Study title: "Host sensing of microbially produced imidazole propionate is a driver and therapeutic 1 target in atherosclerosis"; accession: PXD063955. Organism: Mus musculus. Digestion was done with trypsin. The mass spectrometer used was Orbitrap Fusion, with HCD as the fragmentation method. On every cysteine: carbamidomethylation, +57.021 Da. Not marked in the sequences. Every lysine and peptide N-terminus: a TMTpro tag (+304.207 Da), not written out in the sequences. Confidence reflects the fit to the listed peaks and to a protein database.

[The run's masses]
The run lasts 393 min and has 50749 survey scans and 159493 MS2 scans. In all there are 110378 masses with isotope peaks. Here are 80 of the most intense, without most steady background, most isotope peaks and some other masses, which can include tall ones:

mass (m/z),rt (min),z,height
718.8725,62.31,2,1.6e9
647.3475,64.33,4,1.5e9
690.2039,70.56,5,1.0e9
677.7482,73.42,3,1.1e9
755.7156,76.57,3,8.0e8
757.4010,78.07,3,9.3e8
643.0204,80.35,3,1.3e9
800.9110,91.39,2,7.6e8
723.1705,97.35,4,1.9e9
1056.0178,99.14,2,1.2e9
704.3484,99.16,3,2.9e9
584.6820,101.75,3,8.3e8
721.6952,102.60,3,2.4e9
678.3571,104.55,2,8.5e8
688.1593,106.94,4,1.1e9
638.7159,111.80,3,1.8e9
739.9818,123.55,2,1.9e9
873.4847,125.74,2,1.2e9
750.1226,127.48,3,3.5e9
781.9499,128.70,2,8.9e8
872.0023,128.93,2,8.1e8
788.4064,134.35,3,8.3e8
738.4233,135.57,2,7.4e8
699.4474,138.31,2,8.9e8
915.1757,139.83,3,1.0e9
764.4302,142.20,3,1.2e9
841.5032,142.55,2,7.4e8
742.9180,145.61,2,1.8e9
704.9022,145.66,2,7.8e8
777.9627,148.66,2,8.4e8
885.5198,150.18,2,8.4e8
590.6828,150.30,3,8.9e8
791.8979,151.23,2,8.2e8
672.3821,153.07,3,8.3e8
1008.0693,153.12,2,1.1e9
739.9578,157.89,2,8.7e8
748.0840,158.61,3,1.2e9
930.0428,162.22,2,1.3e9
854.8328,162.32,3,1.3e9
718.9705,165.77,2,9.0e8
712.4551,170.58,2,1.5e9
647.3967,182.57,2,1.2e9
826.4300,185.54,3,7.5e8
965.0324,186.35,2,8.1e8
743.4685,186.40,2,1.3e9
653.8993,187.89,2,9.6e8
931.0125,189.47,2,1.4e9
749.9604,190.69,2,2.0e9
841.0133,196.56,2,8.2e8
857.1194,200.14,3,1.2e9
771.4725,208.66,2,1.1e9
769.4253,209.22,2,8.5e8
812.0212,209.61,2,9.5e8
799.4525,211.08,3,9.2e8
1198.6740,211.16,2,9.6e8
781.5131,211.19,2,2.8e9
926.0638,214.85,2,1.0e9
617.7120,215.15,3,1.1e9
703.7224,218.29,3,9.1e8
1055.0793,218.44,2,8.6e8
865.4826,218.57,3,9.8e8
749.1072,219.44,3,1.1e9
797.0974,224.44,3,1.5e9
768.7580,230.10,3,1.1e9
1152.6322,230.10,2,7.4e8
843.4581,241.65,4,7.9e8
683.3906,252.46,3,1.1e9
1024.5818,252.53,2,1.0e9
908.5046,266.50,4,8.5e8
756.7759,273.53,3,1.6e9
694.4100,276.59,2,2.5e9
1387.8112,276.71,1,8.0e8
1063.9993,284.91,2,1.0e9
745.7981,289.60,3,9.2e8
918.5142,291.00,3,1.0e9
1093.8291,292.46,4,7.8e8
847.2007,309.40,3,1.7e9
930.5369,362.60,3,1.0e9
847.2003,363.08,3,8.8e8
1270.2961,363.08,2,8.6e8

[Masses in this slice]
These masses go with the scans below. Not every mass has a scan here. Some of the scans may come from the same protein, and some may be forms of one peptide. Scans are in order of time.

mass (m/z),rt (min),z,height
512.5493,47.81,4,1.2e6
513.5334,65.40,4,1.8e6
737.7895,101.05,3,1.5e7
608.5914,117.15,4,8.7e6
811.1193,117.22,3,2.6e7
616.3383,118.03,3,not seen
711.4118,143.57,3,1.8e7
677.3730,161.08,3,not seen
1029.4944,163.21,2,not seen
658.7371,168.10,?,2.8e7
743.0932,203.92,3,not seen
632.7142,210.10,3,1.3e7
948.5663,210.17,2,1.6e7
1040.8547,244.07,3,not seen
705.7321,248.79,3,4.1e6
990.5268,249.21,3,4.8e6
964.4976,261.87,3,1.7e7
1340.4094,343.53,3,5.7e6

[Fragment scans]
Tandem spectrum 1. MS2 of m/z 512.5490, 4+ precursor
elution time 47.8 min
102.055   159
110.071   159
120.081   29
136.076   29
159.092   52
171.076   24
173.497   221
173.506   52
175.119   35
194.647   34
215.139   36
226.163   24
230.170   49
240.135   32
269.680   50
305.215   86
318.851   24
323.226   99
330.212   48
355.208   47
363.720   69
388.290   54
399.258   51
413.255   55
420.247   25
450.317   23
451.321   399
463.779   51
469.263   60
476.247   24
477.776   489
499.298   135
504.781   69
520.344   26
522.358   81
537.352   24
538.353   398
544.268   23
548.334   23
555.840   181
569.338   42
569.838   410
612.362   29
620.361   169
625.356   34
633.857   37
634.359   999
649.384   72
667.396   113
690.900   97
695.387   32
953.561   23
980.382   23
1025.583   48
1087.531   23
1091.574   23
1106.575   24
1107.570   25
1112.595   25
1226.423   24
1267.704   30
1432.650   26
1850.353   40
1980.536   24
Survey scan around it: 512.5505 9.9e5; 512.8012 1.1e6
ID: RQHVEAIELESK (prob. 0.99)
Interpreted peaks: 634.36 [b8 2+]; 477.78 [b5 2+]; 569.84 [b7 2+]; 451.32 [y1]; 538.35 [y2]; 110.07 [Imm-H]; 102.06 [Imm-E]; 667.40 [y3]; 690.90 [b9 2+]; 305.22 [whole tag]; 649.38 [y3-H2O]; 363.72 [b3 2+]; 504.78 [b6-NH3 2+]; 469.26 [b5-NH3 2+]; 413.26 [b4 2+]; 269.68 [y2 2+]; 1025.58 [b6]; 355.21 [b3-NH3 2+]; 625.36 [b8-H2O 2+]; 1267.70 [b8]; 520.34 [y2-H2O]; 318.85 [b5 3+]; 226.16 [y1 2+]

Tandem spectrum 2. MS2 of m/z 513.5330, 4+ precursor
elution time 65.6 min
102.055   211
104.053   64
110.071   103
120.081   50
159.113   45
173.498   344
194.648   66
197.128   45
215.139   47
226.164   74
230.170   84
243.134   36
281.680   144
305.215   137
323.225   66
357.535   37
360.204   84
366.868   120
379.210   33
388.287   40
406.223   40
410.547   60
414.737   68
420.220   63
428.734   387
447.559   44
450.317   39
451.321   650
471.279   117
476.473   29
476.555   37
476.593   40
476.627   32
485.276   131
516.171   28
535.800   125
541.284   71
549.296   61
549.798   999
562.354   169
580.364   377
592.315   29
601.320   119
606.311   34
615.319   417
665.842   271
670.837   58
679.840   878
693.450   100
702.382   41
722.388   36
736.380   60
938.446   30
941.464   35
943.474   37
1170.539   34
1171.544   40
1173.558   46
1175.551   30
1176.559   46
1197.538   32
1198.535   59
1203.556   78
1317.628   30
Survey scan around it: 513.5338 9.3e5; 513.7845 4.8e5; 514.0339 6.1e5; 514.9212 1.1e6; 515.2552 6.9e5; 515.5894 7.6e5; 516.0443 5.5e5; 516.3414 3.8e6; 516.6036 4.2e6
ID: EREHLEMELEK (prob. 0.99)
Interpreted peaks: 549.80 [b6 2+]; 679.84 [b8 2+]; 451.32 [y1]; 615.32 [b7 2+]; 428.73 [b4 2+]; 580.36 [y2]; 102.06 [Imm-E]; 562.35 [y2-H2O]; 281.68 [y2-H2O 2+]; 305.22 [whole tag]; 485.28 [b5 2+]; 366.87 [b6 3+]; 110.07 [Imm-H]; 693.45 [y3]; 360.20 [b3 2+]; 226.16 [y1 2+]; 541.28 [b6-NH3 2+]; 104.05 [Imm-M]; 420.22 [b4-NH3 2+]; 736.38 [b9 2+]; 410.55 [b7 3+]; 670.84 [b8-H2O 2+]; 215.14 [int. LE-CO]; 702.38 [b3-NH3]; 243.13 [int. LE]; 606.31 [b7-H2O 2+]

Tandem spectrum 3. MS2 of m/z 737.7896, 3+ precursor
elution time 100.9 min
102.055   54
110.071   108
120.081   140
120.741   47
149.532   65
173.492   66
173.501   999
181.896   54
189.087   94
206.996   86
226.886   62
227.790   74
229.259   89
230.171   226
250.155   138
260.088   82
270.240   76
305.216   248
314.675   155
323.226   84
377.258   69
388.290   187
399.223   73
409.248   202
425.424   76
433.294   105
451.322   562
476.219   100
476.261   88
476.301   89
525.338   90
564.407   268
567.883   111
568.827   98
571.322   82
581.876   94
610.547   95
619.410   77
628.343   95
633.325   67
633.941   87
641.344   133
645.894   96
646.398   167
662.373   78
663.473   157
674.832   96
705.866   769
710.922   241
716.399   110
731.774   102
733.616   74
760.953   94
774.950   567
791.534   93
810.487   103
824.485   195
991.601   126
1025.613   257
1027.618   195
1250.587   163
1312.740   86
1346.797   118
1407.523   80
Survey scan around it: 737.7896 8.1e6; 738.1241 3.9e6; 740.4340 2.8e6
ID: QKPSLEEQVIK (prob. 0.99)
Interpreted peaks: 774.95 [b8 2+]; 451.32 [y1]; 564.41 [y2]; 305.22 [whole tag]; 710.92 [b7 2+]; 824.49 [b9 2+]; 646.40 [b6 2+]; 663.47 [y3]; 1346.80 [y9]; 433.29 [b2 2+]; 581.88 [b5 2+]; 791.53 [y4]; 525.34 [b4 2+]; 102.06 [Imm-E]

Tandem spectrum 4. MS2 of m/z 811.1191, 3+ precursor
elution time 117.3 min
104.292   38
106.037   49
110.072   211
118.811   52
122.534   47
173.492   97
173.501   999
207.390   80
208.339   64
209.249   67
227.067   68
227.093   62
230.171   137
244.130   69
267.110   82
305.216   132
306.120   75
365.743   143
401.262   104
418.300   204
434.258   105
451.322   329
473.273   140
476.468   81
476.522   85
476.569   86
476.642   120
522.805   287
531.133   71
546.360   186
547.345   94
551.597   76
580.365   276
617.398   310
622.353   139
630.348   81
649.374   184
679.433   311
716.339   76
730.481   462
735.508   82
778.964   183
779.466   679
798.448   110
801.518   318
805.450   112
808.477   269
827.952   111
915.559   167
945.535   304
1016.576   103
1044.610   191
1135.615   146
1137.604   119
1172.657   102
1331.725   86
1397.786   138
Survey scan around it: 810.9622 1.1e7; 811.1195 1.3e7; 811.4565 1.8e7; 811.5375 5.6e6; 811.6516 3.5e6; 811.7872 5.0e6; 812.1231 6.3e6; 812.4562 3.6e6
ID: LQALANEQAATAHEVEK (prob. 0.99)
Interpreted peaks: 730.48 [b4]; 451.32 [y1]; 801.52 [b5]; 679.43 [y3]; 617.40 [b3]; 945.54 [y5]; 580.37 [y2]; 808.48 [y4]; 110.07 [Imm-H]; 418.30 [b1]; 1044.61 [b7]; 546.36 [b2]; 915.56 [b6]; 473.27 [y5 2+]; 1397.79 [b11-H2O]; 305.22 [whole tag]; 805.45 [parent-NH3 3+]; 1016.58 [y6]; 1172.66 [b8]; 267.11 [int. HE]; 630.35 [y9 2+]; 244.13 [int. AAT]

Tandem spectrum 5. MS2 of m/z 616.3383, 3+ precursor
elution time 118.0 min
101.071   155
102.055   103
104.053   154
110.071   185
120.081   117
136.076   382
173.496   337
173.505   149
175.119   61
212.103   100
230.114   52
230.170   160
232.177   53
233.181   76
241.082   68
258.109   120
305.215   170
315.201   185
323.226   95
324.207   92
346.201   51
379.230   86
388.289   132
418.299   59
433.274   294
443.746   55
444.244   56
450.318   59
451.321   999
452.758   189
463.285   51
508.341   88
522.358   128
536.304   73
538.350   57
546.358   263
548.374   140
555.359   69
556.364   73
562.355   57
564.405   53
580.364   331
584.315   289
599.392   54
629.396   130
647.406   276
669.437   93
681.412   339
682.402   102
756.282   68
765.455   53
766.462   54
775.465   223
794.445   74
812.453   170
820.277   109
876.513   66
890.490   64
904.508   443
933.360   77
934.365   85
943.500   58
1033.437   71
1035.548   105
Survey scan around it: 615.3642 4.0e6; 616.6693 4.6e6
ID: QLTQEMMTEK (prob. 0.90)
Interpreted peaks: 451.32 [y1]; 904.51 [b5]; 681.41 [y3]; 580.36 [y2]; 433.27 [b1]; 647.41 [b3]; 546.36 [b2]; 775.47 [b4]; 812.45 [y4]; 305.22 [whole tag]; 101.07 [Imm-Q]; 104.05 [Imm-M]; 629.40 [b3-H2O]; 258.11 [int. QE]; 1035.55 [b6]; 102.06 [Imm-E]; 212.10 [int. TQ-H2O]; 794.45 [y4-H2O]; 876.51 [a5]; 943.50 [y5]; 562.36 [y2-H2O]; 230.11 [int. TQ]

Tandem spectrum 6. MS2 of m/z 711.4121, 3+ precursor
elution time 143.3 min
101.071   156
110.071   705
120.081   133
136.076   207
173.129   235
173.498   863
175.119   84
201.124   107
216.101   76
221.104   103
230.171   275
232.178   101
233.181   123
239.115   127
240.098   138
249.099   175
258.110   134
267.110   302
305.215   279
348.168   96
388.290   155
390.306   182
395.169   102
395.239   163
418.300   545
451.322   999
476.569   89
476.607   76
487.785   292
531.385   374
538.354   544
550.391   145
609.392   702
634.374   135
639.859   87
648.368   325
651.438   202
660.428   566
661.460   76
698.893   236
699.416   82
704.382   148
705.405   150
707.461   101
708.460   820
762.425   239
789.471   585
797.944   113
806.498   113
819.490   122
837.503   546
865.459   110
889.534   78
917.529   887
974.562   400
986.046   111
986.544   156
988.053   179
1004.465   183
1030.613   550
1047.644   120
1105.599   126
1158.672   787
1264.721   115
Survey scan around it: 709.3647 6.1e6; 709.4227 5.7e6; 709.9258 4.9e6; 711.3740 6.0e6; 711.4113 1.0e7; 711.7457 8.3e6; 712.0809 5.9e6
ID: LLEEQLQHEVASK (prob. 0.99)
Interpreted peaks: 451.32 [y1]; 917.53 [b5]; 708.46 [y4]; 1158.67 [b7]; 110.07 [Imm-H]; 609.39 [y3]; 789.47 [b4]; 660.43 [b3]; 1030.61 [b6]; 837.50 [y5]; 418.30 [b1]; 538.35 [y2]; 974.56 [y6]; 531.39 [b2]; 648.37 [b8 2+]; 267.11 [int. HE]; 487.79 [y6 2+]; 305.22 [whole tag]; 762.43 [b10 2+]; 390.31 [a1]; 249.10 [int. HE-H2O]; 101.07 [Imm-Q]; 705.41 [parent-H2O 3+]; 704.38 [b9-NH3 2+]; 240.10 [int. EQ-H2O]; 258.11 [int. EQ]; 239.12 [int. HE-CO]; 819.49 [y5-H2O]; 797.94 [b11 2+]; 395.17 [int. QHE]; 639.86 [b8-NH3 2+]; 889.53 [a5]

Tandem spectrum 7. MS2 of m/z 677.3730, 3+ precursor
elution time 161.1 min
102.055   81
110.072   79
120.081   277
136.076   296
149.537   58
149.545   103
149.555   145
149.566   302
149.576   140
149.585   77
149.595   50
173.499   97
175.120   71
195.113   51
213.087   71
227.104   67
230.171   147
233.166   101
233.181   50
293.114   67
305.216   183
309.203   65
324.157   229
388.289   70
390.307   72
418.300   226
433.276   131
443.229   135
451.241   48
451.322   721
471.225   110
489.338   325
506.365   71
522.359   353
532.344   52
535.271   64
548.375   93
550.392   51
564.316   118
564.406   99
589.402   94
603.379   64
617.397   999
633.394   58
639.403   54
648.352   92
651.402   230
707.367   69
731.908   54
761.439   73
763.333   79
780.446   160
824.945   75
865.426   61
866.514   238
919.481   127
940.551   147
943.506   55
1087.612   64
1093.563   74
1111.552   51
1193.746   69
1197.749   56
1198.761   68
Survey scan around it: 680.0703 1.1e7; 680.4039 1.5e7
ID: LAQPPEFYEEAK (prob. 0.99)
Interpreted peaks: 617.40 [b3]; 451.32 [y1]; 522.36 [y2]; 489.34 [b2]; 136.08 [Imm-Y]; 120.08 [Imm-F]; 651.40 [y3]; 324.16 [int. PPE]; 418.30 [b1]; 305.22 [whole tag]; 780.45 [y4]; 940.55 [b6]; 471.23 [int. PPEF]; 589.40 [a3]; 102.06 [Imm-E]; 763.33 [int. PPEFYE]; 390.31 [a1]; 707.37 [y9 2+]; 293.11 [int. YE]; 227.10 [int. PE]; 1087.61 [b7]; 633.39 [y3-H2O]; 943.51 [y5]; 195.11 [int. PP]

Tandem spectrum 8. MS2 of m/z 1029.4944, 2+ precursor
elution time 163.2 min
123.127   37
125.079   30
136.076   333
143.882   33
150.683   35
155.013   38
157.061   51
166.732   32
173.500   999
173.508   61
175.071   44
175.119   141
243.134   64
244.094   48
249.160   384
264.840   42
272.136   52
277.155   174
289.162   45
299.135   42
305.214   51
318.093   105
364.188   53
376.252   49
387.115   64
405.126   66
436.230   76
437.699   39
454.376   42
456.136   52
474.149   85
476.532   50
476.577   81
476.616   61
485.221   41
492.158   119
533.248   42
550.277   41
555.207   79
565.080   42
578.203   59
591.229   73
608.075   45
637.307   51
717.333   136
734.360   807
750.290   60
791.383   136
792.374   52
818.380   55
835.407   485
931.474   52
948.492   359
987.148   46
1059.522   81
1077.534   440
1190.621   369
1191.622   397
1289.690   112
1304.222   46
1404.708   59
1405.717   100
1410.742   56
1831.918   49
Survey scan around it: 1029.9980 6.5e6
ID: no confident match

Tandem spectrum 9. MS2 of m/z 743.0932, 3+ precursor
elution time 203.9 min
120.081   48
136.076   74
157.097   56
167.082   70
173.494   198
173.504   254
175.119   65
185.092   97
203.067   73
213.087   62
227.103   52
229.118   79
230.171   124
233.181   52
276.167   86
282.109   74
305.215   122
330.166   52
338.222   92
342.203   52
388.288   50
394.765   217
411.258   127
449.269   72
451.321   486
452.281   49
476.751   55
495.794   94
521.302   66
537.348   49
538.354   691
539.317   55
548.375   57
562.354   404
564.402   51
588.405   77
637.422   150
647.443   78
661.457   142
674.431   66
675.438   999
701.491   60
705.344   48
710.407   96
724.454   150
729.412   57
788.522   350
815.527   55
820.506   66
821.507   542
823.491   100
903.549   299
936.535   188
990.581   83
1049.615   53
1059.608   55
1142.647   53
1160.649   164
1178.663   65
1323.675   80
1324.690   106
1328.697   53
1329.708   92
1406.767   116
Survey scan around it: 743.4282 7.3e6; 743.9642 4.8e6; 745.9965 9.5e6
ID: GSLLIDSSTIDPSVSK (prob. 0.99)
Interpreted peaks: 675.44 [b4]; 538.35 [y2]; 821.51 [y5]; 451.32 [y1]; 562.35 [b3]; 788.52 [b5]; 903.55 [b6]; 936.54 [y6]; 1160.65 [b9-H2O]; 637.42 [y3]; 724.45 [y4]; 411.26 [y5 2+]; 305.22 [whole tag]; 1406.77 [b11]; 185.09 [int. PS]; 990.58 [b7]; 229.12 [int. ID]; 647.44 [a4]; 203.07 [int. DS]; 449.27 [b2]; 167.08 [int. PS-H2O]; 1178.66 [b9]; 213.09 [int. DP]; 157.10 [int. PS-CO]; 1059.61 [b8-H2O]; 1049.62 [y7]; 330.17 [int. TID]; 342.20 [int. LID]

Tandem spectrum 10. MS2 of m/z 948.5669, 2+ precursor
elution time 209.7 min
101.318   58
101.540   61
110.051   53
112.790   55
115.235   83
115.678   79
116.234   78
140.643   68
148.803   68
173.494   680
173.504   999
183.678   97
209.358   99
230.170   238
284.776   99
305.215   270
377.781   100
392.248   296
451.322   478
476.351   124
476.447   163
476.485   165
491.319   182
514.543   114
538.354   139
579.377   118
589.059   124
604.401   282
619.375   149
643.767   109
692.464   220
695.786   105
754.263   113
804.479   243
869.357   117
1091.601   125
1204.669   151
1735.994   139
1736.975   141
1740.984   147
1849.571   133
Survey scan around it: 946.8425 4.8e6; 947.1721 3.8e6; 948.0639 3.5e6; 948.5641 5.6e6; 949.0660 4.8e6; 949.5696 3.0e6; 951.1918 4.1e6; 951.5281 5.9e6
ID: SVLAETEGILQK (prob. 0.99)
Interpreted peaks: 451.32 [y1]; 392.25 [b1]; 604.40 [b3]; 305.22 [whole tag]; 804.48 [b5]; 692.46 [y3]; 491.32 [b2]; 1204.67 [b9]; 1091.60 [b8]; 579.38 [y2]

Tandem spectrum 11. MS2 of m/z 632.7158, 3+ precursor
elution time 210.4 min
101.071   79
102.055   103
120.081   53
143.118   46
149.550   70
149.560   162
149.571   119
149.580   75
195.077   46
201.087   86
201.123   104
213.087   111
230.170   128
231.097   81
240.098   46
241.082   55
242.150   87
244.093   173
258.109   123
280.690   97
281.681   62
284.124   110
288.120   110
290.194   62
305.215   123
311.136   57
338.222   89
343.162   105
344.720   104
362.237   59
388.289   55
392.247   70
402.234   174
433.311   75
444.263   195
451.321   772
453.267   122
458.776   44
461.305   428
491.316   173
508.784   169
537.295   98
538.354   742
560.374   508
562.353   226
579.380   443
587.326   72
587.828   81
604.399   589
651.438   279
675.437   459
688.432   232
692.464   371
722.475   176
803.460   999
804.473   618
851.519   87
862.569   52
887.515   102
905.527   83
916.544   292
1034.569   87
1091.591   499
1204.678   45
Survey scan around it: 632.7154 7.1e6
Same neutral mass as scan 10, in a different charge state. The peaks in common include that scan's b2, b3, b5, b8, b9, y1, y2 and y3.
ID: SVLAETEGILQK (prob. 0.99)
Interpreted peaks: 451.32 [y1]; 804.47 [b5]; 604.40 [b3]; 1091.59 [b8]; 675.44 [b4]; 579.38 [y2]; 692.46 [y3]; 562.35 [y2-NH3]; 491.32 [b2]; 305.22 [whole tag]; 288.12 [int. TEG]; 102.06 [Imm-E]; 887.52 [b6-H2O]; 338.22 [y3-NH3 2+]; 1034.57 [b7]; 905.53 [b6]; 101.07 [Imm-Q]; 433.31 [y1-H2O]; 392.25 [b1]; 290.19 [y2 2+]; 281.68 [y2-NH3 2+]; 862.57 [y5]; 1204.68 [b9]

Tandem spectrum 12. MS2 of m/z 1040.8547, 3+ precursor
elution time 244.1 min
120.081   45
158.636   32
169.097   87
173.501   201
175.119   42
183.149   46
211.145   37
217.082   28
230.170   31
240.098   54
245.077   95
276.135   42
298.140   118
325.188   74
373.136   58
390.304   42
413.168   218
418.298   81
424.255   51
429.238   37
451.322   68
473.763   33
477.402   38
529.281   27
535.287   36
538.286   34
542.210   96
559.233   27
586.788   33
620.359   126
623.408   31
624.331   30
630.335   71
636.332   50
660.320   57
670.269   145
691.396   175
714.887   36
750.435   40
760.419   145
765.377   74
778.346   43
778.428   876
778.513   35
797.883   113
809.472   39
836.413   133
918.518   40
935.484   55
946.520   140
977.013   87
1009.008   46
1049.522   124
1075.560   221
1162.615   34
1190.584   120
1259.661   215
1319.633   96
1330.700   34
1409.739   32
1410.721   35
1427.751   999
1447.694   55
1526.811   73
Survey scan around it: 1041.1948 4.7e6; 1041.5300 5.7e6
ID: LSDASPAEDEQFVPAPLNVAETSSSVR (prob. 0.90)
Interpreted peaks: 1427.75 [y14]; 778.43 [b5]; 1075.56 [b8]; 413.17 [int. PAED]; 1259.66 [y12]; 691.40 [b4]; 670.27 [int. PAEDEQ]; 760.42 [b5-H2O]; 946.52 [b7]; 836.41 [y8]; 620.36 [b3]; 1049.52 [y10]; 1190.58 [b9]; 298.14 [int. PAE]; 1319.63 [b10]; 542.21 [int. PAEDE]; 245.08 [int. ED]; 169.10 [int. PA]; 418.30 [b1]; 325.19 [int. PLN]; 765.38 [y7]; 1526.81 [y15]; 630.34 [y12 2+]; 373.14 [int. DEQ]; 935.48 [y9]; 1447.69 [b11]; 424.26 [int. PLNV]; 636.33 [y6]; 183.15 [int. PL-CO]; 120.08 [Imm-F]; 175.12 [y1]; 276.14 [int. QF]; 390.30 [a1]; 750.44 [a5]; 918.52 [a7]; 211.15 [int. PL]; 535.29 [y5]; 1410.72 [y14-NH3]; 1330.70 [y13]; 1162.62 [y11]; 1409.74 [y14-H2O]; 217.08 [int. ED-CO]

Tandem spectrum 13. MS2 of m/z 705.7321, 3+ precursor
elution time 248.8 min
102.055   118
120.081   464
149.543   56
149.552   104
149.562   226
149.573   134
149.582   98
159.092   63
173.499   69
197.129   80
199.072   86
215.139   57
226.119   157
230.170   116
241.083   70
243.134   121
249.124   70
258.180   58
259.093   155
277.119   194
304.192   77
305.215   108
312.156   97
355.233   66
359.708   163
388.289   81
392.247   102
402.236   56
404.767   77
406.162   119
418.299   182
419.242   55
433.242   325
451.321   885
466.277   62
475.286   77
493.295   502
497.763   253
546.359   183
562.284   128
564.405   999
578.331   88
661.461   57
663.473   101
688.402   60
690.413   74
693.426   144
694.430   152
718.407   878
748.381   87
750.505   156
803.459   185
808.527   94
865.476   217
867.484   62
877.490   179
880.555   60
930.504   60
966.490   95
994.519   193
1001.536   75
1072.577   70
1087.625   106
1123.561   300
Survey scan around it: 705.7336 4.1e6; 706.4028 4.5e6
ID: STPQFEELESVLK (prob. 0.99)
Interpreted peaks: 564.41 [y2]; 451.32 [y1]; 718.41 [b4]; 493.30 [b2]; 120.08 [Imm-F]; 1123.56 [b7]; 865.48 [b5]; 277.12 [int. FE]; 994.52 [b6]; 226.12 [int. PQ]; 750.51 [y4]; 259.09 [int. EE]; 243.13 [int. EL]; 406.16 [int. FEE]; 102.06 [Imm-E]; 305.22 [whole tag]; 392.25 [b1]; 663.47 [y3]; 475.29 [b2-H2O]; 690.41 [a4]; 249.12 [int. FE-CO]; 241.08 [int. EE-H2O]; 215.14 [int. EL-CO]

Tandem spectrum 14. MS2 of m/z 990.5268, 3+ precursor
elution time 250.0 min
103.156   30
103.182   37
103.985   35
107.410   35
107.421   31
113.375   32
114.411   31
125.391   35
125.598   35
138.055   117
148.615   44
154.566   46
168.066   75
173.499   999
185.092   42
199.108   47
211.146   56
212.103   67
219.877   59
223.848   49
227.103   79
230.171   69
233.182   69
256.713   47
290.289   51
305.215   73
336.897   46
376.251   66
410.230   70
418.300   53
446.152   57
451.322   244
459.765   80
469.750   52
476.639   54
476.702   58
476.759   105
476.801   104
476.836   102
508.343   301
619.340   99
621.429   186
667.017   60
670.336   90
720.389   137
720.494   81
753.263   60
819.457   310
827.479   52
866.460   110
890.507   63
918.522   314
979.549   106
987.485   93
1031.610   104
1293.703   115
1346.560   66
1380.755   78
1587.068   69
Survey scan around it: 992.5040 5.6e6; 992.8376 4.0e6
ID: AAGDTVVIENSDISPEMSEVIGK (prob. 0.99)
Interpreted peaks: 918.52 [b7]; 819.46 [b6]; 508.34 [y2]; 451.32 [y1]; 621.43 [y3]; 720.39 [b5]; 1293.70 [y9]; 1031.61 [b8]; 619.34 [b4]; 720.49 [y4]; 1380.76 [y10]; 305.22 [whole tag]; 376.25 [b1]; 446.15 [int. ENSD]

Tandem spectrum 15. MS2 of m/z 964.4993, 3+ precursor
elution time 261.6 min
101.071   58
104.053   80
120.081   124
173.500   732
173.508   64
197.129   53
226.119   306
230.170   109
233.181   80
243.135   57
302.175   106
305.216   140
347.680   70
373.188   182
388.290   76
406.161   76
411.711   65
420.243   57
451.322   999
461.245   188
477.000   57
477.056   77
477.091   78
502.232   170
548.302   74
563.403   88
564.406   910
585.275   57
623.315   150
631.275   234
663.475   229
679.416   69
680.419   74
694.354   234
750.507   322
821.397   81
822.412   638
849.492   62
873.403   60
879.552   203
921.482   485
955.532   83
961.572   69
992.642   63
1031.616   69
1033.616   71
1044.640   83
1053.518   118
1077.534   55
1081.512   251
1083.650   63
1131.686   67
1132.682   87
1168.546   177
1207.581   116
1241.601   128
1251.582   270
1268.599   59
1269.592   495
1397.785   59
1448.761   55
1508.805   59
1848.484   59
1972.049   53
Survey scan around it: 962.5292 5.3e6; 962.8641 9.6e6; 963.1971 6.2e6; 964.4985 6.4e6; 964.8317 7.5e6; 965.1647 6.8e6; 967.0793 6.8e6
Against scan 13, the neutral mass is about 776.30 Da heavier. Shared peaks include that scan's y1, y2, y3 and y4. Shifted by that mass: scan 13's b1 to 1168.55 (b8 here), b2 to 1269.59 (b9 here).
ID: GTCAQVCSTPQFEELESVLK (prob. 0.99)
Interpreted peaks: 451.32 [y1]; 564.41 [y2]; 822.41 [b5]; 1269.59 [b9]; 921.48 [b6]; 750.51 [y4]; 226.12 [int. PQ]; 1251.58 [b9-H2O]; 1081.51 [b7]; 631.28 [int. PQFEE]; 694.35 [b4]; 663.48 [y3]; 879.55 [y5]; 373.19 [int. PQF]; 1168.55 [b8]; 502.23 [int. PQFE]; 623.32 [b3]; 305.22 [whole tag]; 1241.60 [a9]; 120.08 [Imm-F]; 1053.52 [a7]; 406.16 [int. FEE]; 992.64 [y6]; 1397.79 [y9]; 101.07 [Imm-Q]; 243.14 [int. EL]

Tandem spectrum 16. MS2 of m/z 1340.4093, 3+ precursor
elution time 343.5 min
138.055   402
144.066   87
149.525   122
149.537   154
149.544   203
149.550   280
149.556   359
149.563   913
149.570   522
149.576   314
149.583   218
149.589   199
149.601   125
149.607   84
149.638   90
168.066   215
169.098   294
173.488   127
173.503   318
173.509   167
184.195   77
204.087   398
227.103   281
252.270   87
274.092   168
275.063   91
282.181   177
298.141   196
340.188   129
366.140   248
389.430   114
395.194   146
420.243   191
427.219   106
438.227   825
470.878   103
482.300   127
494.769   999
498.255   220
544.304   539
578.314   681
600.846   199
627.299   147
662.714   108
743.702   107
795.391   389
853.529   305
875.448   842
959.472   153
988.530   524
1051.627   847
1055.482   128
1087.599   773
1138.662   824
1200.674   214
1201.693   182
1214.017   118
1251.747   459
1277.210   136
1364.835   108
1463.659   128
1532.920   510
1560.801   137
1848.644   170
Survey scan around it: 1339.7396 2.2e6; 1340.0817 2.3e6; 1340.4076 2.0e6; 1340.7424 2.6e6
ID: no confident match

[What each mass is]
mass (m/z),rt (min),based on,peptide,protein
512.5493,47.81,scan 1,RQHVEAIELESK,Ktn1
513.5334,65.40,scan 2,EREHLEMELEK,Ktn1
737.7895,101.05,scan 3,QKPSLEEQVIK,Ktn1
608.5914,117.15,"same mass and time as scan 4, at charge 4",LQALANEQAATAHEVEK,a variant or close relative of Ktn1
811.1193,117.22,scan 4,LQALANEQAATAHEVEK,a variant or close relative of Ktn1
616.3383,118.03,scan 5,QLTQEMMTEK,a variant or close relative of Ktn1
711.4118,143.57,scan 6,LLEEQLQHEVASK,Ktn1
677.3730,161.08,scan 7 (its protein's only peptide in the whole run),LAQPPEFYEEAK,Jcad (rests on one peptide)
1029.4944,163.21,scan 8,unknown,-
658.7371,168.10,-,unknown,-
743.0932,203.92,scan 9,GSLLIDSSTIDPSVSK,Hibadh
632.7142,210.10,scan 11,SVLAETEGILQK,Ktn1
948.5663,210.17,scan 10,SVLAETEGILQK,Ktn1
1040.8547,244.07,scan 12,LSDASPAEDEQFVPAPLNVAETSSSVR,Ktn1
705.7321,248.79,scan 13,STPQFEELESVLK,Ktn1
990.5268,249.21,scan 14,AAGDTVVIENSDISPEMSEVIGK,a variant or close relative of Ktn1
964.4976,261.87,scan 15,GTCAQVCSTPQFEELESVLK,Ktn1
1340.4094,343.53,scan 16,unknown,-

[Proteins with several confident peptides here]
- Scans 1, 2, 3, 4, 5, 6, 10, 11, 12, 13, 14 and 15: 11 peptides of Kinectin (Ktn1, Q61595) or of its close relatives.